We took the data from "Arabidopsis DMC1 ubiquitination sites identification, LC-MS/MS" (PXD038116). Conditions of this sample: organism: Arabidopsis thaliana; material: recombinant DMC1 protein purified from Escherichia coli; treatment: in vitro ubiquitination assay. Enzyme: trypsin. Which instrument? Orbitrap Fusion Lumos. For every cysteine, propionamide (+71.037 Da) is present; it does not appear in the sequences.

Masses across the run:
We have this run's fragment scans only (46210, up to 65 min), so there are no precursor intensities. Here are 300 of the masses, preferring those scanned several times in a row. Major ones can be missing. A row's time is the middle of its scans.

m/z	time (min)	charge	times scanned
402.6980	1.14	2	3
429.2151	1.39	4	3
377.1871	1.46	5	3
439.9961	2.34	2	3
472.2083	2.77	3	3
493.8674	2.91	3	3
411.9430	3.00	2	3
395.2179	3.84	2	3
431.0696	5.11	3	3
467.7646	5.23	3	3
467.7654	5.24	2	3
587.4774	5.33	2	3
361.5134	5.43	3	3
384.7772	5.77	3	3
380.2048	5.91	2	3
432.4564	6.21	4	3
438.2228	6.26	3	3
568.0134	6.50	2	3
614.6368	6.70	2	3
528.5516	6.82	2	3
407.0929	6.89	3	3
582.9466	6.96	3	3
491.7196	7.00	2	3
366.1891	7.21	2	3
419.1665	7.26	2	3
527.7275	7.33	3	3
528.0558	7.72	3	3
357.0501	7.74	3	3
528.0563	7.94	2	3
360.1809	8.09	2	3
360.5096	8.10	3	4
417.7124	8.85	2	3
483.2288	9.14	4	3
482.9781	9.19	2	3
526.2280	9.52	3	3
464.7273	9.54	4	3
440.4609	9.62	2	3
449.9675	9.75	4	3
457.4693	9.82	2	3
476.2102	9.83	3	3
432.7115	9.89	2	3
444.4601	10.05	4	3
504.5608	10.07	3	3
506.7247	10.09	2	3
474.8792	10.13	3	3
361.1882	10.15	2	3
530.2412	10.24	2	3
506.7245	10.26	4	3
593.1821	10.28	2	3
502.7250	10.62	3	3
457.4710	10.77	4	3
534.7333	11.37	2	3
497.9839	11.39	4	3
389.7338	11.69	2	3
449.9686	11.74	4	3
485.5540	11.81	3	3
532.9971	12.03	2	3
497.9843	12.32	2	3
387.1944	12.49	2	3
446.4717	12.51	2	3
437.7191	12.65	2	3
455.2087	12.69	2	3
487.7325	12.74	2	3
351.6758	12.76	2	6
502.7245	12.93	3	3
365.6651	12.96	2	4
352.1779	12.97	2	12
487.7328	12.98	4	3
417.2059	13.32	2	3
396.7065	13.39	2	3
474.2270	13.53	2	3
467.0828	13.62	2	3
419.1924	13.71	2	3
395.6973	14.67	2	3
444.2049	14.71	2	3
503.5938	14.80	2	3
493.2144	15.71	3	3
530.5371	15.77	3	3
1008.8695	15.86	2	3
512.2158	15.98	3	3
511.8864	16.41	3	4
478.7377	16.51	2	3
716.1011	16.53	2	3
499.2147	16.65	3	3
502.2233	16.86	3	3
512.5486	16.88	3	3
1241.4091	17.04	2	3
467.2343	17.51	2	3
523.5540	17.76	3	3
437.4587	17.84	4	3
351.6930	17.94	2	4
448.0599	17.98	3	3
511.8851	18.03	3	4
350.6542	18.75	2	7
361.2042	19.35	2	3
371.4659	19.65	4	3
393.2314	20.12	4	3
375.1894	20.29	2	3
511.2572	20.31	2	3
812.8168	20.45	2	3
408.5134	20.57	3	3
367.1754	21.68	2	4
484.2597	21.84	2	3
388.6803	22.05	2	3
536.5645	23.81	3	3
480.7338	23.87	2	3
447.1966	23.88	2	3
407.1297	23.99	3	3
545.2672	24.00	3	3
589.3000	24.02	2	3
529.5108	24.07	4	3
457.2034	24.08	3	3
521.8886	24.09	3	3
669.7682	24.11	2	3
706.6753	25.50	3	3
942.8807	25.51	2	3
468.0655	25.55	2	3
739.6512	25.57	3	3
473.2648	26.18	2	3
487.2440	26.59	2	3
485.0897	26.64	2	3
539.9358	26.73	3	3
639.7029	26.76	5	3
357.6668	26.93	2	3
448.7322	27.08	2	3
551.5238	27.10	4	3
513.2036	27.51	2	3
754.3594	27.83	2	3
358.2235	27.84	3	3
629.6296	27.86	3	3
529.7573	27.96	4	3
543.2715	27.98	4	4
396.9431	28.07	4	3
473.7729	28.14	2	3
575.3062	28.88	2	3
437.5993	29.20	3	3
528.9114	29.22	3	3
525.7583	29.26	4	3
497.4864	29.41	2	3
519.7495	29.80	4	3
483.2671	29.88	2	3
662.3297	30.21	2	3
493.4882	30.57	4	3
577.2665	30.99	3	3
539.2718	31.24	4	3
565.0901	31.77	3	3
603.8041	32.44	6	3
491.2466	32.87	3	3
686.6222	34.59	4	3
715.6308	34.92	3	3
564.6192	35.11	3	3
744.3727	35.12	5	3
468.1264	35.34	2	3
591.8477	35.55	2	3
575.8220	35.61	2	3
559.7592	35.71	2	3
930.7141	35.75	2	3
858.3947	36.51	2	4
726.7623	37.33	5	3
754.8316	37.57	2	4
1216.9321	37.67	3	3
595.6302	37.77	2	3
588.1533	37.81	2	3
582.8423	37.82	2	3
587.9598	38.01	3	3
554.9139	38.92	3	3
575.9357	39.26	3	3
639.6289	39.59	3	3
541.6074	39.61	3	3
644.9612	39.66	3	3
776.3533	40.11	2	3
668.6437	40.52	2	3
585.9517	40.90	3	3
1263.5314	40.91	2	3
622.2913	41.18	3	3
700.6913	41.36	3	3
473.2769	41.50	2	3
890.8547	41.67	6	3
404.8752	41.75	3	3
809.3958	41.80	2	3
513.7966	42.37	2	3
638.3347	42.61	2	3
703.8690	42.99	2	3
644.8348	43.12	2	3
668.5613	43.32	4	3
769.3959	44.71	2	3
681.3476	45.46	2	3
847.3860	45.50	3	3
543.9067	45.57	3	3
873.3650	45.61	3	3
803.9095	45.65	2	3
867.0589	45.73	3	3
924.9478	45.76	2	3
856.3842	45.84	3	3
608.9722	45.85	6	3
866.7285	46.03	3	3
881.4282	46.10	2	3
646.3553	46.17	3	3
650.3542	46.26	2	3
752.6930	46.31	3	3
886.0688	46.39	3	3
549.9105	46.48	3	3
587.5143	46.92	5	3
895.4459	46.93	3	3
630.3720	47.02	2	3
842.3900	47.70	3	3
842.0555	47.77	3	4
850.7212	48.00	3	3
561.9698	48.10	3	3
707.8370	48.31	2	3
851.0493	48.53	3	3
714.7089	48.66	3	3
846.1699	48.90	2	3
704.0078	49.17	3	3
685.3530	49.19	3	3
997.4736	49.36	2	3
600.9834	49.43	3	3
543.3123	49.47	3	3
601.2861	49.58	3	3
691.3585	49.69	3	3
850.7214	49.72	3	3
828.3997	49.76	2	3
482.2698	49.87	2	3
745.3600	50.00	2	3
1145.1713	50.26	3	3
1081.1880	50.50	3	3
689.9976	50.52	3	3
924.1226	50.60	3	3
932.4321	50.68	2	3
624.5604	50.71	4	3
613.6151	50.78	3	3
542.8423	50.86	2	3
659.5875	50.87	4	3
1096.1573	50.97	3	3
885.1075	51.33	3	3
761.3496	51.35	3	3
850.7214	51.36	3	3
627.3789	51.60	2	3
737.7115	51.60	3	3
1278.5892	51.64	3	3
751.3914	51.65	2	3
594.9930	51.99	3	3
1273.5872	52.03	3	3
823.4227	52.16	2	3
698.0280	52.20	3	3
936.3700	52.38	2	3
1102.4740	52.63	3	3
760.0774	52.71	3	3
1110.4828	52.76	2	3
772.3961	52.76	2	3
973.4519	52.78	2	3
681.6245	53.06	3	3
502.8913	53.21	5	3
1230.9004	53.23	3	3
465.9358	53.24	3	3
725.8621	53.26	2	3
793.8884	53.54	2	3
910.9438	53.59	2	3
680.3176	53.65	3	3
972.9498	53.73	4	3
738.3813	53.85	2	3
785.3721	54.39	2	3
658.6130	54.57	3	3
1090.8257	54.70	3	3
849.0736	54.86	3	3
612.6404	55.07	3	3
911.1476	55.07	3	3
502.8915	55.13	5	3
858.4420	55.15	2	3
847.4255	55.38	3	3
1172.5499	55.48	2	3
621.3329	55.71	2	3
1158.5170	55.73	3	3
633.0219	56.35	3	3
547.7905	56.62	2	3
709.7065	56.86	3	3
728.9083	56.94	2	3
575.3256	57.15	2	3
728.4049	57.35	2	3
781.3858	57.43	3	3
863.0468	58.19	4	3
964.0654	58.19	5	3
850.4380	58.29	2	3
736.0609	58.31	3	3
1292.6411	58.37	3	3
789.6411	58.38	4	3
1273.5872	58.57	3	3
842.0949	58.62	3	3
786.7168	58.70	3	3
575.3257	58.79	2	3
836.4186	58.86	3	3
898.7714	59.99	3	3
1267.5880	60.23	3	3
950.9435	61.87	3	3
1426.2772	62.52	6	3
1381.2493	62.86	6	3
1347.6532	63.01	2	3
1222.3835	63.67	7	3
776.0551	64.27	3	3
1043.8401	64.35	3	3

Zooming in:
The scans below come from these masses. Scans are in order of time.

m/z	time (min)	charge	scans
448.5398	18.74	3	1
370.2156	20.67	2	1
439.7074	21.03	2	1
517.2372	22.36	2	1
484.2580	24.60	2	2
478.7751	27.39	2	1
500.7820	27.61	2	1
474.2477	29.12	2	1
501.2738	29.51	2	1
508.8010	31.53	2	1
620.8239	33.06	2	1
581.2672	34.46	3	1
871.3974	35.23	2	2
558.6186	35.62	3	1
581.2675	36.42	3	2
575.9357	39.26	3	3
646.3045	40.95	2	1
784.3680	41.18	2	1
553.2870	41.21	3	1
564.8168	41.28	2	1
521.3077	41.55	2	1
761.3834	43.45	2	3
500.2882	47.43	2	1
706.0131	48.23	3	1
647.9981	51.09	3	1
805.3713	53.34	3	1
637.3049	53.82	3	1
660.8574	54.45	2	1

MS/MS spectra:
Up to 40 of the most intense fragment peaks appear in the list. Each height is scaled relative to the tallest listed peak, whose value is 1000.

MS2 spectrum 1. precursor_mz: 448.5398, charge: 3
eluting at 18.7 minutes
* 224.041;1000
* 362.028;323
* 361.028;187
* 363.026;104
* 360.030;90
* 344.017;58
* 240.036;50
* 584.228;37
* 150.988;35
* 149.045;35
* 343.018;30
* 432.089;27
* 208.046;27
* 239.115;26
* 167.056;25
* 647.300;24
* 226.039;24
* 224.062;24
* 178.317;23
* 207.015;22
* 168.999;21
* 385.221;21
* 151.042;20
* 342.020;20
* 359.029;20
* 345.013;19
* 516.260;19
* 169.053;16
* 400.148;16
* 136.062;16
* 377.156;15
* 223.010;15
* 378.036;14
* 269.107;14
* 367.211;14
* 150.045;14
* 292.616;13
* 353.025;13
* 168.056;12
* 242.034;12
Possible identities:
  HTCNGLMMHTK	85%
Fragment assignments: 385.221 y3, 516.260 y4, 647.300 y5, 239.115 b2, 584.228 b5, 292.616 b5^2, 367.211 y3-H2O

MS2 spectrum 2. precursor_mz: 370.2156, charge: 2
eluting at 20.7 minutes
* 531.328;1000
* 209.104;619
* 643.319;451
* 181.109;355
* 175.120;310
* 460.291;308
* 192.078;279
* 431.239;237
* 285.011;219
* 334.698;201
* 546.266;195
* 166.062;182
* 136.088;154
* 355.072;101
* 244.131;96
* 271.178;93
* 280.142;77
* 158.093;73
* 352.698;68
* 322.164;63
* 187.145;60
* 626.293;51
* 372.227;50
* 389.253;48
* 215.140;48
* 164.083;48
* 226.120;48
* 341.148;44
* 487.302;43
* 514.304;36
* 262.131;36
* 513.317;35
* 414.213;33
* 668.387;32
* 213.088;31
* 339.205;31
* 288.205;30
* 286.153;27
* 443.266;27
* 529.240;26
Possible identities:
  AHATALR	55%
  AHTAALR	5%
These differ by one swap of neighbours.
Fragment assignments, taking the likeliest candidate: 175.120 y1, 288.205 y2, 460.291 y4, 531.328 y5, 668.387 y6, 334.698 y6^2, 209.104 b2, 280.142 b3, 158.093 y1-NH3, 271.178 y2-NH3, 443.266 y4-NH3, 513.317 y5-H2O, 514.304 y5-NH3, 262.131 b3-H2O, 181.109 a2, 226.120 internal ATA-H2O, 244.131 internal ATA

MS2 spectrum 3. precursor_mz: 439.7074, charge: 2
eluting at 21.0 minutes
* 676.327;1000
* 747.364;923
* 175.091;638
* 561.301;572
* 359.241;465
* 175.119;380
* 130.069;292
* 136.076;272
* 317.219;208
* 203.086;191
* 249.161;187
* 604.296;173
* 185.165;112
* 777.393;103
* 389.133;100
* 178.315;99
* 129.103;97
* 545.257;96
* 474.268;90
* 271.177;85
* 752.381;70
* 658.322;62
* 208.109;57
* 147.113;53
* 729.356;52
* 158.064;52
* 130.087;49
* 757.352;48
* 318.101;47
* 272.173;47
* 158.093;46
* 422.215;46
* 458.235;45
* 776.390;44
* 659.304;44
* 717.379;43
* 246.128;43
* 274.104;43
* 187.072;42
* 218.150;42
Possible identities:
  MADSDALR	99%
Fragment assignments: 175.119 y1, 359.241 y3, 474.268 y4, 561.301 y5, 676.327 y6, 747.364 y7, 203.086 b2, 158.093 y1-NH3, 271.177 y2-NH3, 658.322 y6-H2O, 659.304 y6-NH3, 729.356 y7-H2O, 175.091 a2, 187.072 internal AD, 274.104 internal ADS, 389.133 internal ADSD

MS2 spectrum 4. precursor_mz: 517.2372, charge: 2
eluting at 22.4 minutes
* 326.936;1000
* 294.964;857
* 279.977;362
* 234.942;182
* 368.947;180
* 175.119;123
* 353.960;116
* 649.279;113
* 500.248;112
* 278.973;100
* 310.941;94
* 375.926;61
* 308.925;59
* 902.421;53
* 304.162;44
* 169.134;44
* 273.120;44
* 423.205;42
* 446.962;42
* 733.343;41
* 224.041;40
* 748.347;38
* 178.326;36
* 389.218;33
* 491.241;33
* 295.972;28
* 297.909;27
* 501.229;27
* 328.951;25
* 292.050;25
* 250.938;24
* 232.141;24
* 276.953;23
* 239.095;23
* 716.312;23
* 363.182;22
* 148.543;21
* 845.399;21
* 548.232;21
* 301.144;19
Possible identities:
  MGPVTEDER	90%
Fragment assignments: 175.119 y1, 304.162 y2, 548.232 y4, 649.279 y5, 748.347 y6, 845.399 y7, 423.205 y7^2, 902.421 y8

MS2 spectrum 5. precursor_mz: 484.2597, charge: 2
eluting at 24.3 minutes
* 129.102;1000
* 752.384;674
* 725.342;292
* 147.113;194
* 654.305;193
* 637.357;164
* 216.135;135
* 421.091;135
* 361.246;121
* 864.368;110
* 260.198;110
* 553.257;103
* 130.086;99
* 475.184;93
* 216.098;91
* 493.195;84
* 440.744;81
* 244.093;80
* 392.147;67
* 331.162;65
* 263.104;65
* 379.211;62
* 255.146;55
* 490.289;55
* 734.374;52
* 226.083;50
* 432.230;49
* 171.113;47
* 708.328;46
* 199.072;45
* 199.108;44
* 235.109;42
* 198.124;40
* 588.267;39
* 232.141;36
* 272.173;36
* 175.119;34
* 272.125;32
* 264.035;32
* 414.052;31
Possible identities:
  SKDFETLK	99%
Fragment assignments: 147.113 y1, 260.198 y2, 361.246 y3, 490.289 y4, 637.357 y5, 752.384 y6, 440.744 y7^2, 216.135 b2, 331.162 b3, 708.328 b6, 129.102 y1-H2O, 130.086 y1-NH3, 734.374 y6-H2O, 432.230 y7-NH3^2, 198.124 b2-H2O, 199.108 b2-NH3, 235.109 internal DF-CO, 263.104 internal DF, 392.147 internal DFE, 493.195 internal DFET

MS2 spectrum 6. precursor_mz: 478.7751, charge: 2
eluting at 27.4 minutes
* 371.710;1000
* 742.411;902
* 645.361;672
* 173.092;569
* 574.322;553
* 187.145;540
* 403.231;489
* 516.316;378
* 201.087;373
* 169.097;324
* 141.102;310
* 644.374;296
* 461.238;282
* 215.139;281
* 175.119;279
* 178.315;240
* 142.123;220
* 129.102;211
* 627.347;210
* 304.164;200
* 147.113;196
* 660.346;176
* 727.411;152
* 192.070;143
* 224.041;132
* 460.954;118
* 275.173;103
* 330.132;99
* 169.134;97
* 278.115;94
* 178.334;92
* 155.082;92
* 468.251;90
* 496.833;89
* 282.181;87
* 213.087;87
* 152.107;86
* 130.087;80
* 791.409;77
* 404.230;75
Possible identities:
  LTPALGQ(deam)QK	85%
  LTPALGQQ(deam)K	15%
The doubt is over which residue is modified.
Fragment assignments, taking the likeliest candidate: 147.113 y1, 275.173 y2, 461.238 y4, 574.322 y5, 645.361 y6, 742.411 y7, 371.710 y7^2, 215.139 b2, 129.102 y1-H2O, 130.087 y1-NH3, 187.145 a2, 141.102 internal PA-CO, 169.097 internal PA, 282.181 internal PAL, 468.251 internal PALGQ(deam)

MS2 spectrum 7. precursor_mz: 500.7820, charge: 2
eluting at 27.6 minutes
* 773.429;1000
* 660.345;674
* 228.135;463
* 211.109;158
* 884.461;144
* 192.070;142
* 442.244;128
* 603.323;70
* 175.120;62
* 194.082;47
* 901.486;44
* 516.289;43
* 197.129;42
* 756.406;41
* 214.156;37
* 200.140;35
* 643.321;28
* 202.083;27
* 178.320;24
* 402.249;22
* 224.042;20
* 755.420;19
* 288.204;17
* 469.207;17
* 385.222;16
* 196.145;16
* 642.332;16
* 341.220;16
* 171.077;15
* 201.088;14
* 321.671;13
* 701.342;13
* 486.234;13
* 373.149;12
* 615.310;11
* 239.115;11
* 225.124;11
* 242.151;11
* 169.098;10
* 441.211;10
Possible identities:
  VQIGSNNIR	99%
Fragment assignments: 175.120 y1, 288.204 y2, 402.249 y3, 516.289 y4, 603.323 y5, 660.345 y6, 773.429 y7, 901.486 y8, 228.135 b2, 341.220 b3, 385.222 y3-NH3, 642.332 y6-H2O, 643.321 y6-NH3, 321.671 y6-H2O^2, 755.420 y7-H2O, 756.406 y7-NH3, 884.461 y8-NH3, 442.244 y8-H2O^2, 211.109 b2-NH3, 200.140 a2, 202.083 internal SN, 214.156 internal QI-CO, 242.151 internal QI, 373.149 internal GSNN

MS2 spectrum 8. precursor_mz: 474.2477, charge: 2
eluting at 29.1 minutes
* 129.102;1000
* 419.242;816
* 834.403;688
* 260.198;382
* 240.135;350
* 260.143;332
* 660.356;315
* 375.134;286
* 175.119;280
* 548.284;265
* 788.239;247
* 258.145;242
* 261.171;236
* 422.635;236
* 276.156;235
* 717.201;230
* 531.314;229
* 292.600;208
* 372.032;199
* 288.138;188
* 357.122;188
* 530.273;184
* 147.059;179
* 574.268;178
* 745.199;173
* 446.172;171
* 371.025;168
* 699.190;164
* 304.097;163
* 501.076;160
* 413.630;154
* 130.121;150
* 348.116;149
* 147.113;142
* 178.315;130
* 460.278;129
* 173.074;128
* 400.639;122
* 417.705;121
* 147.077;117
Possible identities:
  ICEAAEKI	95%
Fragment assignments: 260.198 y2, 460.278 y4, 531.314 y5, 660.356 y6, 834.403 y7, 417.705 y7^2, 288.138 b2, 260.143 a2, 357.122 internal CEA-H2O, 375.134 internal CEA, 446.172 internal CEAA

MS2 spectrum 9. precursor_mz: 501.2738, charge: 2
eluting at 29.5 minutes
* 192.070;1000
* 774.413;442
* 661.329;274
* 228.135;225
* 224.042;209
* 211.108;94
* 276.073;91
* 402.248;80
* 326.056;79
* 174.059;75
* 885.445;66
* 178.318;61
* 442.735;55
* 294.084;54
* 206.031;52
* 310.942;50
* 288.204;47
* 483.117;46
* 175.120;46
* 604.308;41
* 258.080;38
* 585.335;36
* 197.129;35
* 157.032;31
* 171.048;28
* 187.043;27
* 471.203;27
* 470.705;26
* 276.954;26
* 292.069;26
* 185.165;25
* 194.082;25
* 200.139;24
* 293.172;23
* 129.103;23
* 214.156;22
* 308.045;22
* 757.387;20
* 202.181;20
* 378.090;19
Relative to scan 7, this peptide measures about 0.98 Da heavier. Recurring here: that scan's b2, y1, y2 and y3. Moved by the same mass: that scan's y5 to 604.308, y6 to 661.329, y7 to 774.413.
Possible identities:
  VQIGSN(deam)NIR	95%
Fragment assignments: 175.120 y1, 288.204 y2, 402.248 y3, 604.308 y5, 661.329 y6, 774.413 y7, 228.135 b2, 757.387 y7-NH3, 885.445 y8-NH3, 442.735 y8-H2O^2, 211.108 b2-NH3, 200.139 a2

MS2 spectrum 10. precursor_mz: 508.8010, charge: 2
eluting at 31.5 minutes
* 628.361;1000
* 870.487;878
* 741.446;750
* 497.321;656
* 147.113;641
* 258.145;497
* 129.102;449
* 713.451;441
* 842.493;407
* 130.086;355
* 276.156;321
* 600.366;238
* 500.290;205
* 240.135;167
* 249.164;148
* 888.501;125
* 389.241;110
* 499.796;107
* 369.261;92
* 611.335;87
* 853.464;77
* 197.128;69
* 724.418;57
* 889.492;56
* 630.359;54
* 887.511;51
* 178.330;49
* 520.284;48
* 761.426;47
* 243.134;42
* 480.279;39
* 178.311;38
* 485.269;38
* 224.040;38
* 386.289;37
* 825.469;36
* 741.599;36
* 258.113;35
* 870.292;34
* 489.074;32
Possible identities:
  RVLQMLEK	99%
Fragment assignments: 147.113 y1, 276.156 y2, 389.241 y3, 520.284 y4, 761.426 y6, 369.261 b3, 497.321 b4, 249.164 b4^2, 628.361 b5, 741.446 b6, 870.487 b7, 129.102 y1-H2O, 130.086 y1-NH3, 258.145 y2-H2O, 611.335 b5-NH3, 724.418 b6-NH3, 853.464 b7-NH3, 600.366 a5, 713.451 a6, 842.493 a7, 499.796 p-H2O^2, 500.290 p-NH3^2, 243.134 internal LE

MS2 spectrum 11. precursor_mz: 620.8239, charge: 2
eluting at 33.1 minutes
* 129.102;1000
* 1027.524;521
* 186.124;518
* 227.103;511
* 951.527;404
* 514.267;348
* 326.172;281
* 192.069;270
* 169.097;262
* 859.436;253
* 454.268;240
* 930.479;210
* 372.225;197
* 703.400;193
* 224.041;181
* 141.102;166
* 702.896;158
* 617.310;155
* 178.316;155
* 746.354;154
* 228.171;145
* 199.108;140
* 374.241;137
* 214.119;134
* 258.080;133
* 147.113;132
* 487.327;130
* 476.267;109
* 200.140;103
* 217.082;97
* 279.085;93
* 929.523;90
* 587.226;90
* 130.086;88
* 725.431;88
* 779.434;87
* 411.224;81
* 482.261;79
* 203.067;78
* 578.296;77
Possible identities:
  NVPALEACPQK	99%
Fragment assignments: 147.113 y1, 372.225 y3, 617.310 y5, 746.354 y6, 859.436 y7, 930.479 y8, 1027.524 y9, 514.267 y9^2, 214.119 b2, 129.102 y1-H2O, 130.086 y1-NH3, 186.124 a2, 411.224 internal PALE, 482.261 internal PALEA

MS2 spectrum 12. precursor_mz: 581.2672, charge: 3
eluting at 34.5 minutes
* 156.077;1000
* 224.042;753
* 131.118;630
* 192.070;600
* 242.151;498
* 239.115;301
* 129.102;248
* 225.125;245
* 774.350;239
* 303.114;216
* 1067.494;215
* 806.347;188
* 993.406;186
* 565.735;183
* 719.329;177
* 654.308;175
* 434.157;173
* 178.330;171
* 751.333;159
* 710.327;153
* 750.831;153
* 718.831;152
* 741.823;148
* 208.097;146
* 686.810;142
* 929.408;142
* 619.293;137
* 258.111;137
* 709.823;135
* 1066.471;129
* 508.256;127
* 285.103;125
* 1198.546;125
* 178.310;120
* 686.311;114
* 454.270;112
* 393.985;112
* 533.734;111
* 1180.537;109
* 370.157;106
Possible identities:
  LQEAGIHTCNGLMM(ox)H	98%
Fragment assignments: 156.077 y1, 303.114 y2, 434.157 y3, 993.406 y8, 565.735 y9^2, 686.311 y12^2, 750.831 y13^2, 242.151 b2, 239.115 y2-CH4SO, 285.103 y2-H2O, 370.157 y3-CH4SO, 654.308 y6-CH4SO, 929.408 y8-CH4SO, 1066.471 y9-CH4SO, 533.734 y9-CH4SO^2, 718.831 y13-CH4SO^2, 741.823 y13-H2O^2, 806.347 y14-NH3^2, 225.125 b2-NH3, 258.111 internal EAG, 686.810 y12^2+i, 719.329 y13-CH4SO^2+i, 751.333 y13^2+i

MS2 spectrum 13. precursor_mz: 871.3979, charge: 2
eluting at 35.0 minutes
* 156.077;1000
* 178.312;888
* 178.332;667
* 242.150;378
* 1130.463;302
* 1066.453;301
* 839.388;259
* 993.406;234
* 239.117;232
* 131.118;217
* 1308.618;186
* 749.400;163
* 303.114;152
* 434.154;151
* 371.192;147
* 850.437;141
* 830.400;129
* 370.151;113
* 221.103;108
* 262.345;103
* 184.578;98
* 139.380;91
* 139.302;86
The same neutral mass as scan 12, at another charge. The peaks in common include that scan's b2, y1, y2, y3 and y8.
Possible identities:
  LQEAGIHTCNGLMM(ox)H	95%
Fragment assignments: 156.077 y1, 303.114 y2, 434.154 y3, 993.406 y8, 1130.463 y9, 242.150 b2, 371.192 b3, 749.400 b7, 850.437 b8, 1308.618 b12, 239.117 y2-CH4SO, 1066.453 y9-CH4SO

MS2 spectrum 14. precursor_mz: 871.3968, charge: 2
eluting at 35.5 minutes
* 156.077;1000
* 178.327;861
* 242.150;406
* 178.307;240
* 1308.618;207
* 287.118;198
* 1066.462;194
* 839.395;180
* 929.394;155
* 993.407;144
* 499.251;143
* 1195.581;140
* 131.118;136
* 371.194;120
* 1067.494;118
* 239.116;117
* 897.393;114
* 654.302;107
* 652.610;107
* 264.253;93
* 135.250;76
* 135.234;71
The same neutral mass as scan 12, at another charge. A modification may sit on another residue here, which would move the fragments between the two sites. Recurring here: that scan's b2, y1 and y8.
Possible identities:
  LQEAGIHTCNGLM(ox)MH	95%
Fragment assignments: 156.077 y1, 287.118 y2, 993.407 y8, 242.150 b2, 371.194 b3, 499.251 b5, 654.302 y6-CH4SO, 929.394 y8-CH4SO, 1066.462 y9-CH4SO, 839.395 p-CH4SO^2, 239.116 internal HT

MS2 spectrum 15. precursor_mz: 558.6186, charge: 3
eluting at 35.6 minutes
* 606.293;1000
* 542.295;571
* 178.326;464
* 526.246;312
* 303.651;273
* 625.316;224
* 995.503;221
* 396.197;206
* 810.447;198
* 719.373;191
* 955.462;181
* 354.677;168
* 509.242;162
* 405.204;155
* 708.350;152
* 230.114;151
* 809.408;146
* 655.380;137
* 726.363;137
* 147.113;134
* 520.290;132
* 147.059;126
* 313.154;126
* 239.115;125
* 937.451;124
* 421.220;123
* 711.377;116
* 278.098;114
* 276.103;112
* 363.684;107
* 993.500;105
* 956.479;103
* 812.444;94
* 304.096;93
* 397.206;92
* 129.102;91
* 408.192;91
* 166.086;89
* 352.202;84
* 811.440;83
Possible identities:
  HTLCVTTQLPTNM(ox)K	99%
Fragment assignments: 147.113 y1, 408.192 y3, 509.242 y4, 606.293 y5, 303.651 y5^2, 719.373 y6, 239.115 b2, 352.202 b3, 526.246 b4, 625.316 b5, 726.363 b6, 363.684 b6^2, 955.462 b8, 129.102 y1-H2O, 542.295 y5-CH4SO, 655.380 y6-CH4SO, 708.350 b6-H2O, 354.677 b6-H2O^2, 809.408 b7-H2O, 405.204 b7-H2O^2, 937.451 b8-H2O, 230.114 internal TQ, 313.154 internal PTN

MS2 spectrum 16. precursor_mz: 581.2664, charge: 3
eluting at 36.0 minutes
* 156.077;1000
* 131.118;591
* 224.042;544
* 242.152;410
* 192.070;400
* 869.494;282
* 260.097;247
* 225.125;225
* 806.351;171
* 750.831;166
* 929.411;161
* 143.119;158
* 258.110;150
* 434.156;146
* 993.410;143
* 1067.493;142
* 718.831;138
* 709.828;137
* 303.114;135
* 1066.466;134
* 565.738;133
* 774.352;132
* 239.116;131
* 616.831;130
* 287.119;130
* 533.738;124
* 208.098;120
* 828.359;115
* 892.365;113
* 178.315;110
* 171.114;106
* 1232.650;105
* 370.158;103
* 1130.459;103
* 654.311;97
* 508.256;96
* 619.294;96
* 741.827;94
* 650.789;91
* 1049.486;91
Same neutral mass as scan 14, in a different charge state. A modification may sit on another residue here, which would move the fragments between the two sites. The peaks in common include scan 14's b2, y1 and y8.
Possible identities:
  LQEAGIHTCNGLMM(ox)H	50%
  LQEAGIHTCNGLM(ox)MH	50%
The doubt is over which residue is modified.
Fragment assignments, taking the likeliest candidate: 156.077 y1, 303.114 y2, 434.156 y3, 892.365 y7, 993.410 y8, 1130.459 y9, 565.738 y9^2, 650.789 y11^2, 750.831 y13^2, 242.152 b2, 239.116 y2-CH4SO, 370.158 y3-CH4SO, 654.311 y6-CH4SO, 828.359 y7-CH4SO, 929.411 y8-CH4SO, 1066.466 y9-CH4SO, 533.738 y9-CH4SO^2, 718.831 y13-CH4SO^2, 741.827 y13-H2O^2, 806.351 y14-NH3^2, 225.125 b2-NH3, 258.110 internal EAG

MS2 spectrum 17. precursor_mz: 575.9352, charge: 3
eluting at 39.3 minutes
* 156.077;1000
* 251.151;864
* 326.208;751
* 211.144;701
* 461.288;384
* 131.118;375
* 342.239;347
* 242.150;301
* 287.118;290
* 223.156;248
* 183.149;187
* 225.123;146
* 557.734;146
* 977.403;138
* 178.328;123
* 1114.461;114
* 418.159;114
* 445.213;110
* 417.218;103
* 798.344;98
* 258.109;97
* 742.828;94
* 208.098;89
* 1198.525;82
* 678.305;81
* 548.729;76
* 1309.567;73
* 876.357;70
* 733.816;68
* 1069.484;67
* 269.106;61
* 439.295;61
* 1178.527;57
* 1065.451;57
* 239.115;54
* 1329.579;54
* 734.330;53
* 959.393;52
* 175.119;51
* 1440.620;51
Compared with scan 14, the neutral mass is about 16.00 Da lighter. The peaks in common include scan 14's b2, y1 and y2. Shifted by that mass: that scan's y8 to 977.403.
Possible identities:
  LQEAGIHTCNGLMMH	99%
Fragment assignments: 156.077 y1, 287.118 y2, 418.159 y3, 876.357 y7, 977.403 y8, 1114.461 y9, 557.734 y9^2, 678.305 y12^2, 742.828 y13^2, 242.150 b2, 269.106 y2-H2O, 959.393 y8-H2O, 548.729 y9-H2O^2, 733.816 y13-H2O^2, 798.344 y14-NH3^2, 225.123 b2-NH3, 1178.527 b11-NH3, 258.109 internal EAG

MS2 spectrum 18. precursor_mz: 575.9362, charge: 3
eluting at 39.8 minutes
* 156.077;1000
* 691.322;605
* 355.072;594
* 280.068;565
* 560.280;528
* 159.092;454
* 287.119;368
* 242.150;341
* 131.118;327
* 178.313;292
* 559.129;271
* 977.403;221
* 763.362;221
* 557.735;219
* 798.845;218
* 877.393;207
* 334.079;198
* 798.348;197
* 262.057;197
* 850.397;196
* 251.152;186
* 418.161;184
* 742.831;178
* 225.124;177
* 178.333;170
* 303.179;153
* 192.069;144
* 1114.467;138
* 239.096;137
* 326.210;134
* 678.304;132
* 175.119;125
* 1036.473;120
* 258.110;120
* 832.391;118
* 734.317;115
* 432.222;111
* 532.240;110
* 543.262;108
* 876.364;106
Same precursor as scan 17. The peaks in common include that scan's y2, y3, y7, y8, y9, y9^2, y12^2 and y13^2.
Possible identities:
  LQEAGIHTCNGLMMH	99%
Fragment assignments: 156.077 y1, 287.119 y2, 418.161 y3, 876.364 y7, 977.403 y8, 1114.467 y9, 557.735 y9^2, 678.304 y12^2, 742.831 y13^2, 242.150 b2, 734.317 y13-NH3^2, 798.348 y14-NH3^2, 225.124 b2-NH3, 258.110 internal EAG, 798.845 y14-NH3^2+i

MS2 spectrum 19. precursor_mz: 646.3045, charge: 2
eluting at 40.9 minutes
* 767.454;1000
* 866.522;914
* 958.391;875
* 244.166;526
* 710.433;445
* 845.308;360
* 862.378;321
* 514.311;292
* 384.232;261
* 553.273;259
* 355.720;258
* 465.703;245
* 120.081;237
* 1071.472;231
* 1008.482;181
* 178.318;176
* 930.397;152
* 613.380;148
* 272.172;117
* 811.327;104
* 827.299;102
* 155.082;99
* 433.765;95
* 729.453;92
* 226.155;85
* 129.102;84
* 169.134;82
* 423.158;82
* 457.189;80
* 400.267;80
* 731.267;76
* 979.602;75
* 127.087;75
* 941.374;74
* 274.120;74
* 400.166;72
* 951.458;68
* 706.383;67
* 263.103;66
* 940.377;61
Possible identities:
  ADPGGGMFISDPK	90%
Fragment assignments: 244.166 y2, 706.383 y6, 951.458 y9, 1008.482 y10, 553.273 y11^2, 129.102 y1-H2O, 226.155 y2-H2O, 120.081 immonium F

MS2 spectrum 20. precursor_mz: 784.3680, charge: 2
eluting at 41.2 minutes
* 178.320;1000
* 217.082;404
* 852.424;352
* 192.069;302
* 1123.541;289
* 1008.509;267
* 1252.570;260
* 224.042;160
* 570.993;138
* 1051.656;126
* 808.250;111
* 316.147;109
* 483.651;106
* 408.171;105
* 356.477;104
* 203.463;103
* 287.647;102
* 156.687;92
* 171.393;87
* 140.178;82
Possible identities:
  SEVEDGVYDQLSAR	90%
Fragment assignments: 852.424 y7, 1008.509 y9, 1123.541 y10, 1252.570 y11, 217.082 b2, 316.147 b3

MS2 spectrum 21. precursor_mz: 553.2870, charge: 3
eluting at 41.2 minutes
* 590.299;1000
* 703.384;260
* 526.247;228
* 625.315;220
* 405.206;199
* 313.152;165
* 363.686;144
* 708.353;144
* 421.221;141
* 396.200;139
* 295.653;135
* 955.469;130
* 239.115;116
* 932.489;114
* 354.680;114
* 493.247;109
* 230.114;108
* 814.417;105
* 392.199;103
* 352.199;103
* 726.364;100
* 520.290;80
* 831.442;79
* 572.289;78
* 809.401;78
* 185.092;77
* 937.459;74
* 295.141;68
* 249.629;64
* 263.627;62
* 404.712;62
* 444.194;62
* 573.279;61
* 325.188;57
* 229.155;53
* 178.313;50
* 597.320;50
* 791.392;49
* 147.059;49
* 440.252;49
Relative to scan 15, the neutral mass is about 15.99 Da lighter. Shared peaks include that scan's b2, b3, b4, b5, b6, b6^2 and b8. Shifted by that mass, divided by the ion's charge: scan 15's y3 to 392.199, y4 to 493.247, y5 to 590.299, y5^2 to 295.653, y6 to 703.384.
Possible identities:
  HTLCVTTQLPTNMK	99%
Fragment assignments: 392.199 y3, 493.247 y4, 590.299 y5, 295.653 y5^2, 703.384 y6, 831.442 y7, 932.489 y8, 239.115 b2, 352.199 b3, 526.247 b4, 263.627 b4^2, 625.315 b5, 726.364 b6, 363.686 b6^2, 955.469 b8, 572.289 y5-H2O, 573.279 y5-NH3, 814.417 y7-NH3, 708.353 b6-H2O, 354.680 b6-H2O^2, 809.401 b7-H2O, 405.206 b7-H2O^2, 937.459 b8-H2O, 597.320 a5, 230.114 internal TQ, 295.141 internal PTN-H2O, 313.152 internal PTN, 440.252 internal TQLP, 444.194 internal PTNM

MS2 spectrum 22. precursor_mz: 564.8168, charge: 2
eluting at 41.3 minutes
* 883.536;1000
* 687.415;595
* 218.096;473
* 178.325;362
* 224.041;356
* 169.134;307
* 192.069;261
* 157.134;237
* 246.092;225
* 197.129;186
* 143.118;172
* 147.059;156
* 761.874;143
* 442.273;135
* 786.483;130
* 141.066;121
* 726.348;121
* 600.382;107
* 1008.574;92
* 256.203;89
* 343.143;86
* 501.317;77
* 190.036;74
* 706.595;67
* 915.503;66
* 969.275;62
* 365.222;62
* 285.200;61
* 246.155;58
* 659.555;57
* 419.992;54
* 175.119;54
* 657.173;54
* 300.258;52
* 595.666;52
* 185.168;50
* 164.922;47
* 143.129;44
Possible identities:
  CAPVSVLVNR	99%
Fragment assignments: 175.119 y1, 501.317 y4, 600.382 y5, 687.415 y6, 786.483 y7, 883.536 y8, 442.273 y8^2, 246.092 b2, 343.143 b3, 147.059 a1, 218.096 a2, 169.134 internal PV-CO, 197.129 internal PV

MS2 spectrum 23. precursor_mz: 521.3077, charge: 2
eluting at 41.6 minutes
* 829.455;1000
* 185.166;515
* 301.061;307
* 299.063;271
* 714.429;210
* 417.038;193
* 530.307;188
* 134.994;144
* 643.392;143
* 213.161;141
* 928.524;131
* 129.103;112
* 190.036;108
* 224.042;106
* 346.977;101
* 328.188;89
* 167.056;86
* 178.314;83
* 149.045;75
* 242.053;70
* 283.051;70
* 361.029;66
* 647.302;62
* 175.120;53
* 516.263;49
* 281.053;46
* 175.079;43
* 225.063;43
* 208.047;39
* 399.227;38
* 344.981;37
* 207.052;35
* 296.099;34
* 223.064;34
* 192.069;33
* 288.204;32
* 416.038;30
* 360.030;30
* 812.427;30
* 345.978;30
Possible identities:
  LVDAINQLR	99%
Fragment assignments: 175.120 y1, 288.204 y2, 530.307 y4, 643.392 y5, 714.429 y6, 829.455 y7, 928.524 y8, 213.161 b2, 328.188 b3, 399.227 b4, 812.427 y7-NH3, 185.166 a2

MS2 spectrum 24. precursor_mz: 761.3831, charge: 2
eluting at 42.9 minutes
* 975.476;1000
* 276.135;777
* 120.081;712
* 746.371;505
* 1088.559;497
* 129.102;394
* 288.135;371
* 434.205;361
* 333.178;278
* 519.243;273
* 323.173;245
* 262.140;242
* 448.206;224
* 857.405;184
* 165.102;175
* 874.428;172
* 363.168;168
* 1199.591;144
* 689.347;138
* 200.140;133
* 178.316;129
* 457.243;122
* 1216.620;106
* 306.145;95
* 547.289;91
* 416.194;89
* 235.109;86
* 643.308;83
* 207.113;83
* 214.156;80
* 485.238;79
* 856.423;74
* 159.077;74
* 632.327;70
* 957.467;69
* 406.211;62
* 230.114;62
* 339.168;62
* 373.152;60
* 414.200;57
Possible identities:
  ASFQITQGGIADAKD	99%
Fragment assignments: 262.140 y2, 333.178 y3, 448.206 y4, 519.243 y5, 632.327 y6, 689.347 y7, 746.371 y8, 874.428 y9, 975.476 y10, 1088.559 y11, 1216.620 y12, 159.077 b2, 306.145 b3, 434.205 b4, 547.289 b5, 856.423 y9-H2O, 857.405 y9-NH3, 957.467 y10-H2O, 1199.591 y12-NH3, 288.135 b3-H2O, 416.194 b4-H2O, 406.211 a4, 200.140 internal AK, 207.113 internal SF-CO, 230.114 internal TQ, 235.109 internal SF, 276.135 internal FQ, 363.168 internal SFQ, 120.081 immonium F

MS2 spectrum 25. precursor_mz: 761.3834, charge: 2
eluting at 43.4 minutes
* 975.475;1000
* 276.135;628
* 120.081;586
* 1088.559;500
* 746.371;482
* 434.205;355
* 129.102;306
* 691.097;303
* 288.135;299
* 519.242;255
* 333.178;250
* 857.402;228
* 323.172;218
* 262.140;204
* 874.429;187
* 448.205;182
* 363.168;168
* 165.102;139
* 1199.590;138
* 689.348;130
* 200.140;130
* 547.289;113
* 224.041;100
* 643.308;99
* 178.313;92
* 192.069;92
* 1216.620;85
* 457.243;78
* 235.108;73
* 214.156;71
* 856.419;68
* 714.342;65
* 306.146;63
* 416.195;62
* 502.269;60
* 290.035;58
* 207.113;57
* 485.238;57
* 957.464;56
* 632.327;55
The same precursor as scan 24. Shared peaks include scan 24's y5, y6, y7, y8, y9, y10, y11 and y12.
Possible identities:
  ASFQITQGGIADAKD	99%
Fragment assignments: 262.140 y2, 333.178 y3, 448.205 y4, 519.242 y5, 632.327 y6, 689.348 y7, 746.371 y8, 874.429 y9, 975.475 y10, 1088.559 y11, 1216.620 y12, 306.146 b3, 434.205 b4, 547.289 b5, 856.419 y9-H2O, 857.402 y9-NH3, 957.464 y10-H2O, 1199.590 y12-NH3, 288.135 b3-H2O, 416.195 b4-H2O, 200.140 internal AK, 207.113 internal SF-CO, 235.108 internal SF, 276.135 internal FQ, 363.168 internal SFQ, 120.081 immonium F

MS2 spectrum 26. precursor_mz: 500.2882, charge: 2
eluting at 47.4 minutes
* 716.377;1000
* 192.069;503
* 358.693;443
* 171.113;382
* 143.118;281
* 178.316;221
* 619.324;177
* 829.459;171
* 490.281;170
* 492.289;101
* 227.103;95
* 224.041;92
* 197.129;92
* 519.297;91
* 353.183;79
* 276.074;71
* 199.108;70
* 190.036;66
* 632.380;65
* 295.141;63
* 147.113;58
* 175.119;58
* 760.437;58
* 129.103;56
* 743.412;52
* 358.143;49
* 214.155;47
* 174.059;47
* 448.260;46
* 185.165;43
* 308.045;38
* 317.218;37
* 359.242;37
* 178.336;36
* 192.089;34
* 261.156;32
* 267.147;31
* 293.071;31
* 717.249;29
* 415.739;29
Possible identities:
  AVLPEMIAR	99%
Fragment assignments: 175.119 y1, 359.242 y3, 490.281 y4, 619.324 y5, 716.377 y6, 358.693 y6^2, 829.459 y7, 171.113 b2, 143.118 a2, 199.108 internal PE-CO, 227.103 internal PE, 358.143 internal PEM

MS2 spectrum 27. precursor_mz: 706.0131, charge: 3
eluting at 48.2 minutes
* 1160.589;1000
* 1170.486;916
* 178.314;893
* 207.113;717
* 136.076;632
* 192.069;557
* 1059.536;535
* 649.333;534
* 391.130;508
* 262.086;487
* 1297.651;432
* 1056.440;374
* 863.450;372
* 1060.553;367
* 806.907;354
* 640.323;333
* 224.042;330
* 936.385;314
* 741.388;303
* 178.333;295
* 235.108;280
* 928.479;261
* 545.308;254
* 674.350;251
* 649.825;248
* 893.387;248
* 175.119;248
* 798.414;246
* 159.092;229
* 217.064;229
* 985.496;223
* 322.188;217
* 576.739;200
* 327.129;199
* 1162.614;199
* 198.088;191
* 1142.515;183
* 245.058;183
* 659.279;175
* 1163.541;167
Possible identities:
  M(ox)NELMALHTGQSLEQIER	99%
Fragment assignments: 175.119 y1, 545.308 y4, 674.350 y5, 1059.536 y9, 1160.589 y10, 1297.651 y11, 649.333 y11^2, 741.388 y13^2, 806.907 y14^2, 863.450 y15^2, 262.086 b2, 391.130 b3, 985.496 y8-NH3, 640.323 y11-H2O^2, 198.088 b2-CH4SO, 245.058 b2-NH3, 327.129 b3-CH4SO, 322.188 internal ALH

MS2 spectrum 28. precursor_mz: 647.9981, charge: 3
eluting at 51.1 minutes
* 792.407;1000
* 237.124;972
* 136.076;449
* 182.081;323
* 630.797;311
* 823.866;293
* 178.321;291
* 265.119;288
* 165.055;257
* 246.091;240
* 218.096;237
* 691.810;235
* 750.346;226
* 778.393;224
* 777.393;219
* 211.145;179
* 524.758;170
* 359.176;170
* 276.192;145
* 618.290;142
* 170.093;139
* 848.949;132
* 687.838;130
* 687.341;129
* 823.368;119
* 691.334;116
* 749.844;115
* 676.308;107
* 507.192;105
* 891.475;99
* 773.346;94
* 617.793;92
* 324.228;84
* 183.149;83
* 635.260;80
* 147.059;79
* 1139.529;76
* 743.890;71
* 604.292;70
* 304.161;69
Possible identities:
  NMLPLLPDSEGSVREER	90%
Fragment assignments: 304.161 y2, 524.758 y9^2, 630.797 y11^2, 687.341 y12^2, 743.890 y13^2, 792.407 y14^2, 848.949 y15^2, 246.091 b2, 359.176 b3, 218.096 a2, 324.228 internal LPL, 687.838 y12^2+i

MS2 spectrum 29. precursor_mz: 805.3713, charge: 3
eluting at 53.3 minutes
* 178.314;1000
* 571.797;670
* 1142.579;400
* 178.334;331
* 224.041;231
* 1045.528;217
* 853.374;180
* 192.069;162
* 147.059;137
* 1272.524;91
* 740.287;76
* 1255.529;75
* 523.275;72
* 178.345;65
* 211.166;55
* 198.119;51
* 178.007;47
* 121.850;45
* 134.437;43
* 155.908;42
Possible identities:
  CPHAMEICSSAPPLEEFTPGR	60%
Fragment assignments: 1045.528 y9, 523.275 y9^2, 1142.579 y10, 571.797 y10^2, 740.287 b6, 853.374 b7, 1272.524 b11, 147.059 a1

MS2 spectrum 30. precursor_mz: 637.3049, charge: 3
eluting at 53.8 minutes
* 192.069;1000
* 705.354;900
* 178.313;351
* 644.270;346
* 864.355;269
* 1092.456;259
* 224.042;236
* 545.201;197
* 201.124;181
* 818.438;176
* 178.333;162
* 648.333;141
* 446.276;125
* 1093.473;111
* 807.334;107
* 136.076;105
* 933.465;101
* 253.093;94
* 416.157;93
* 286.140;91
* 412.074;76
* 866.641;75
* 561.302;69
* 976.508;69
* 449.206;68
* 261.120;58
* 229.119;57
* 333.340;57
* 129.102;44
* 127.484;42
Possible identities:
  DHYEVYGLDIGSDAISR	99%
Fragment assignments: 446.276 y4, 561.302 y5, 648.333 y6, 705.354 y7, 818.438 y8, 933.465 y9, 253.093 b2, 416.157 b3, 545.201 b4, 644.270 b5, 807.334 b6, 864.355 b7, 1092.456 b9, 201.124 internal IS, 229.119 internal EV, 286.140 internal GLD, 449.206 internal EVYG, 136.076 immonium Y

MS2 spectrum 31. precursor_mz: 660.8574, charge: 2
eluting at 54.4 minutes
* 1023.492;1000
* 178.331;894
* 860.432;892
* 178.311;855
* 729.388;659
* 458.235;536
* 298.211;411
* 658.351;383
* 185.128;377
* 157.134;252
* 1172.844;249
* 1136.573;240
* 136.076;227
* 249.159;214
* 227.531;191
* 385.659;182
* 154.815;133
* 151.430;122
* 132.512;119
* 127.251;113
Possible identities:
  ALIYMASLPEGR	99%
Fragment assignments: 458.235 y4, 658.351 y6, 729.388 y7, 860.432 y8, 1023.492 y9, 1136.573 y10, 185.128 b2, 298.211 b3, 157.134 a2, 136.076 immonium Y

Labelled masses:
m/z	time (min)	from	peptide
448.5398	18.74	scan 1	HTCNGLMMHTK
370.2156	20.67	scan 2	AHATALR (uncertain)
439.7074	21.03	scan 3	MADSDALR
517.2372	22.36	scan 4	MGPVTEDER
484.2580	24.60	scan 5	SKDFETLK
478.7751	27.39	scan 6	LTPALGQ(deam)QK (site uncertain)
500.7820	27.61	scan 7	VQIGSNNIR
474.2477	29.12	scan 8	ICEAAEKI
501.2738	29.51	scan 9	VQIGSN(deam)NIR
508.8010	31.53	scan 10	RVLQMLEK
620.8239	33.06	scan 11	NVPALEACPQK
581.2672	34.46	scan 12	LQEAGIHTCNGLMM(ox)H
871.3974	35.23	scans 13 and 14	LQEAGIHTCNGLMM(ox)H
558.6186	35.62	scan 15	HTLCVTTQLPTNM(ox)K
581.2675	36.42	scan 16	LQEAGIHTCNGLMM(ox)H (site uncertain)
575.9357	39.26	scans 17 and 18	LQEAGIHTCNGLMMH
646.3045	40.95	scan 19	ADPGGGMFISDPK
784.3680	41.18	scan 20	SEVEDGVYDQLSAR
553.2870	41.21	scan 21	HTLCVTTQLPTNMK
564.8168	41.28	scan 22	CAPVSVLVNR
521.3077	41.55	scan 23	LVDAINQLR
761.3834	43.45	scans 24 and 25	ASFQITQGGIADAKD
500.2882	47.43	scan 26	AVLPEMIAR
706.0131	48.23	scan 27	M(ox)NELMALHTGQSLEQIER
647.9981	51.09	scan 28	NMLPLLPDSEGSVREER
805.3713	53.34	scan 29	CPHAMEICSSAPPLEEFTPGR (uncertain)
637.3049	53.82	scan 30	DHYEVYGLDIGSDAISR
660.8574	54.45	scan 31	ALIYMASLPEGR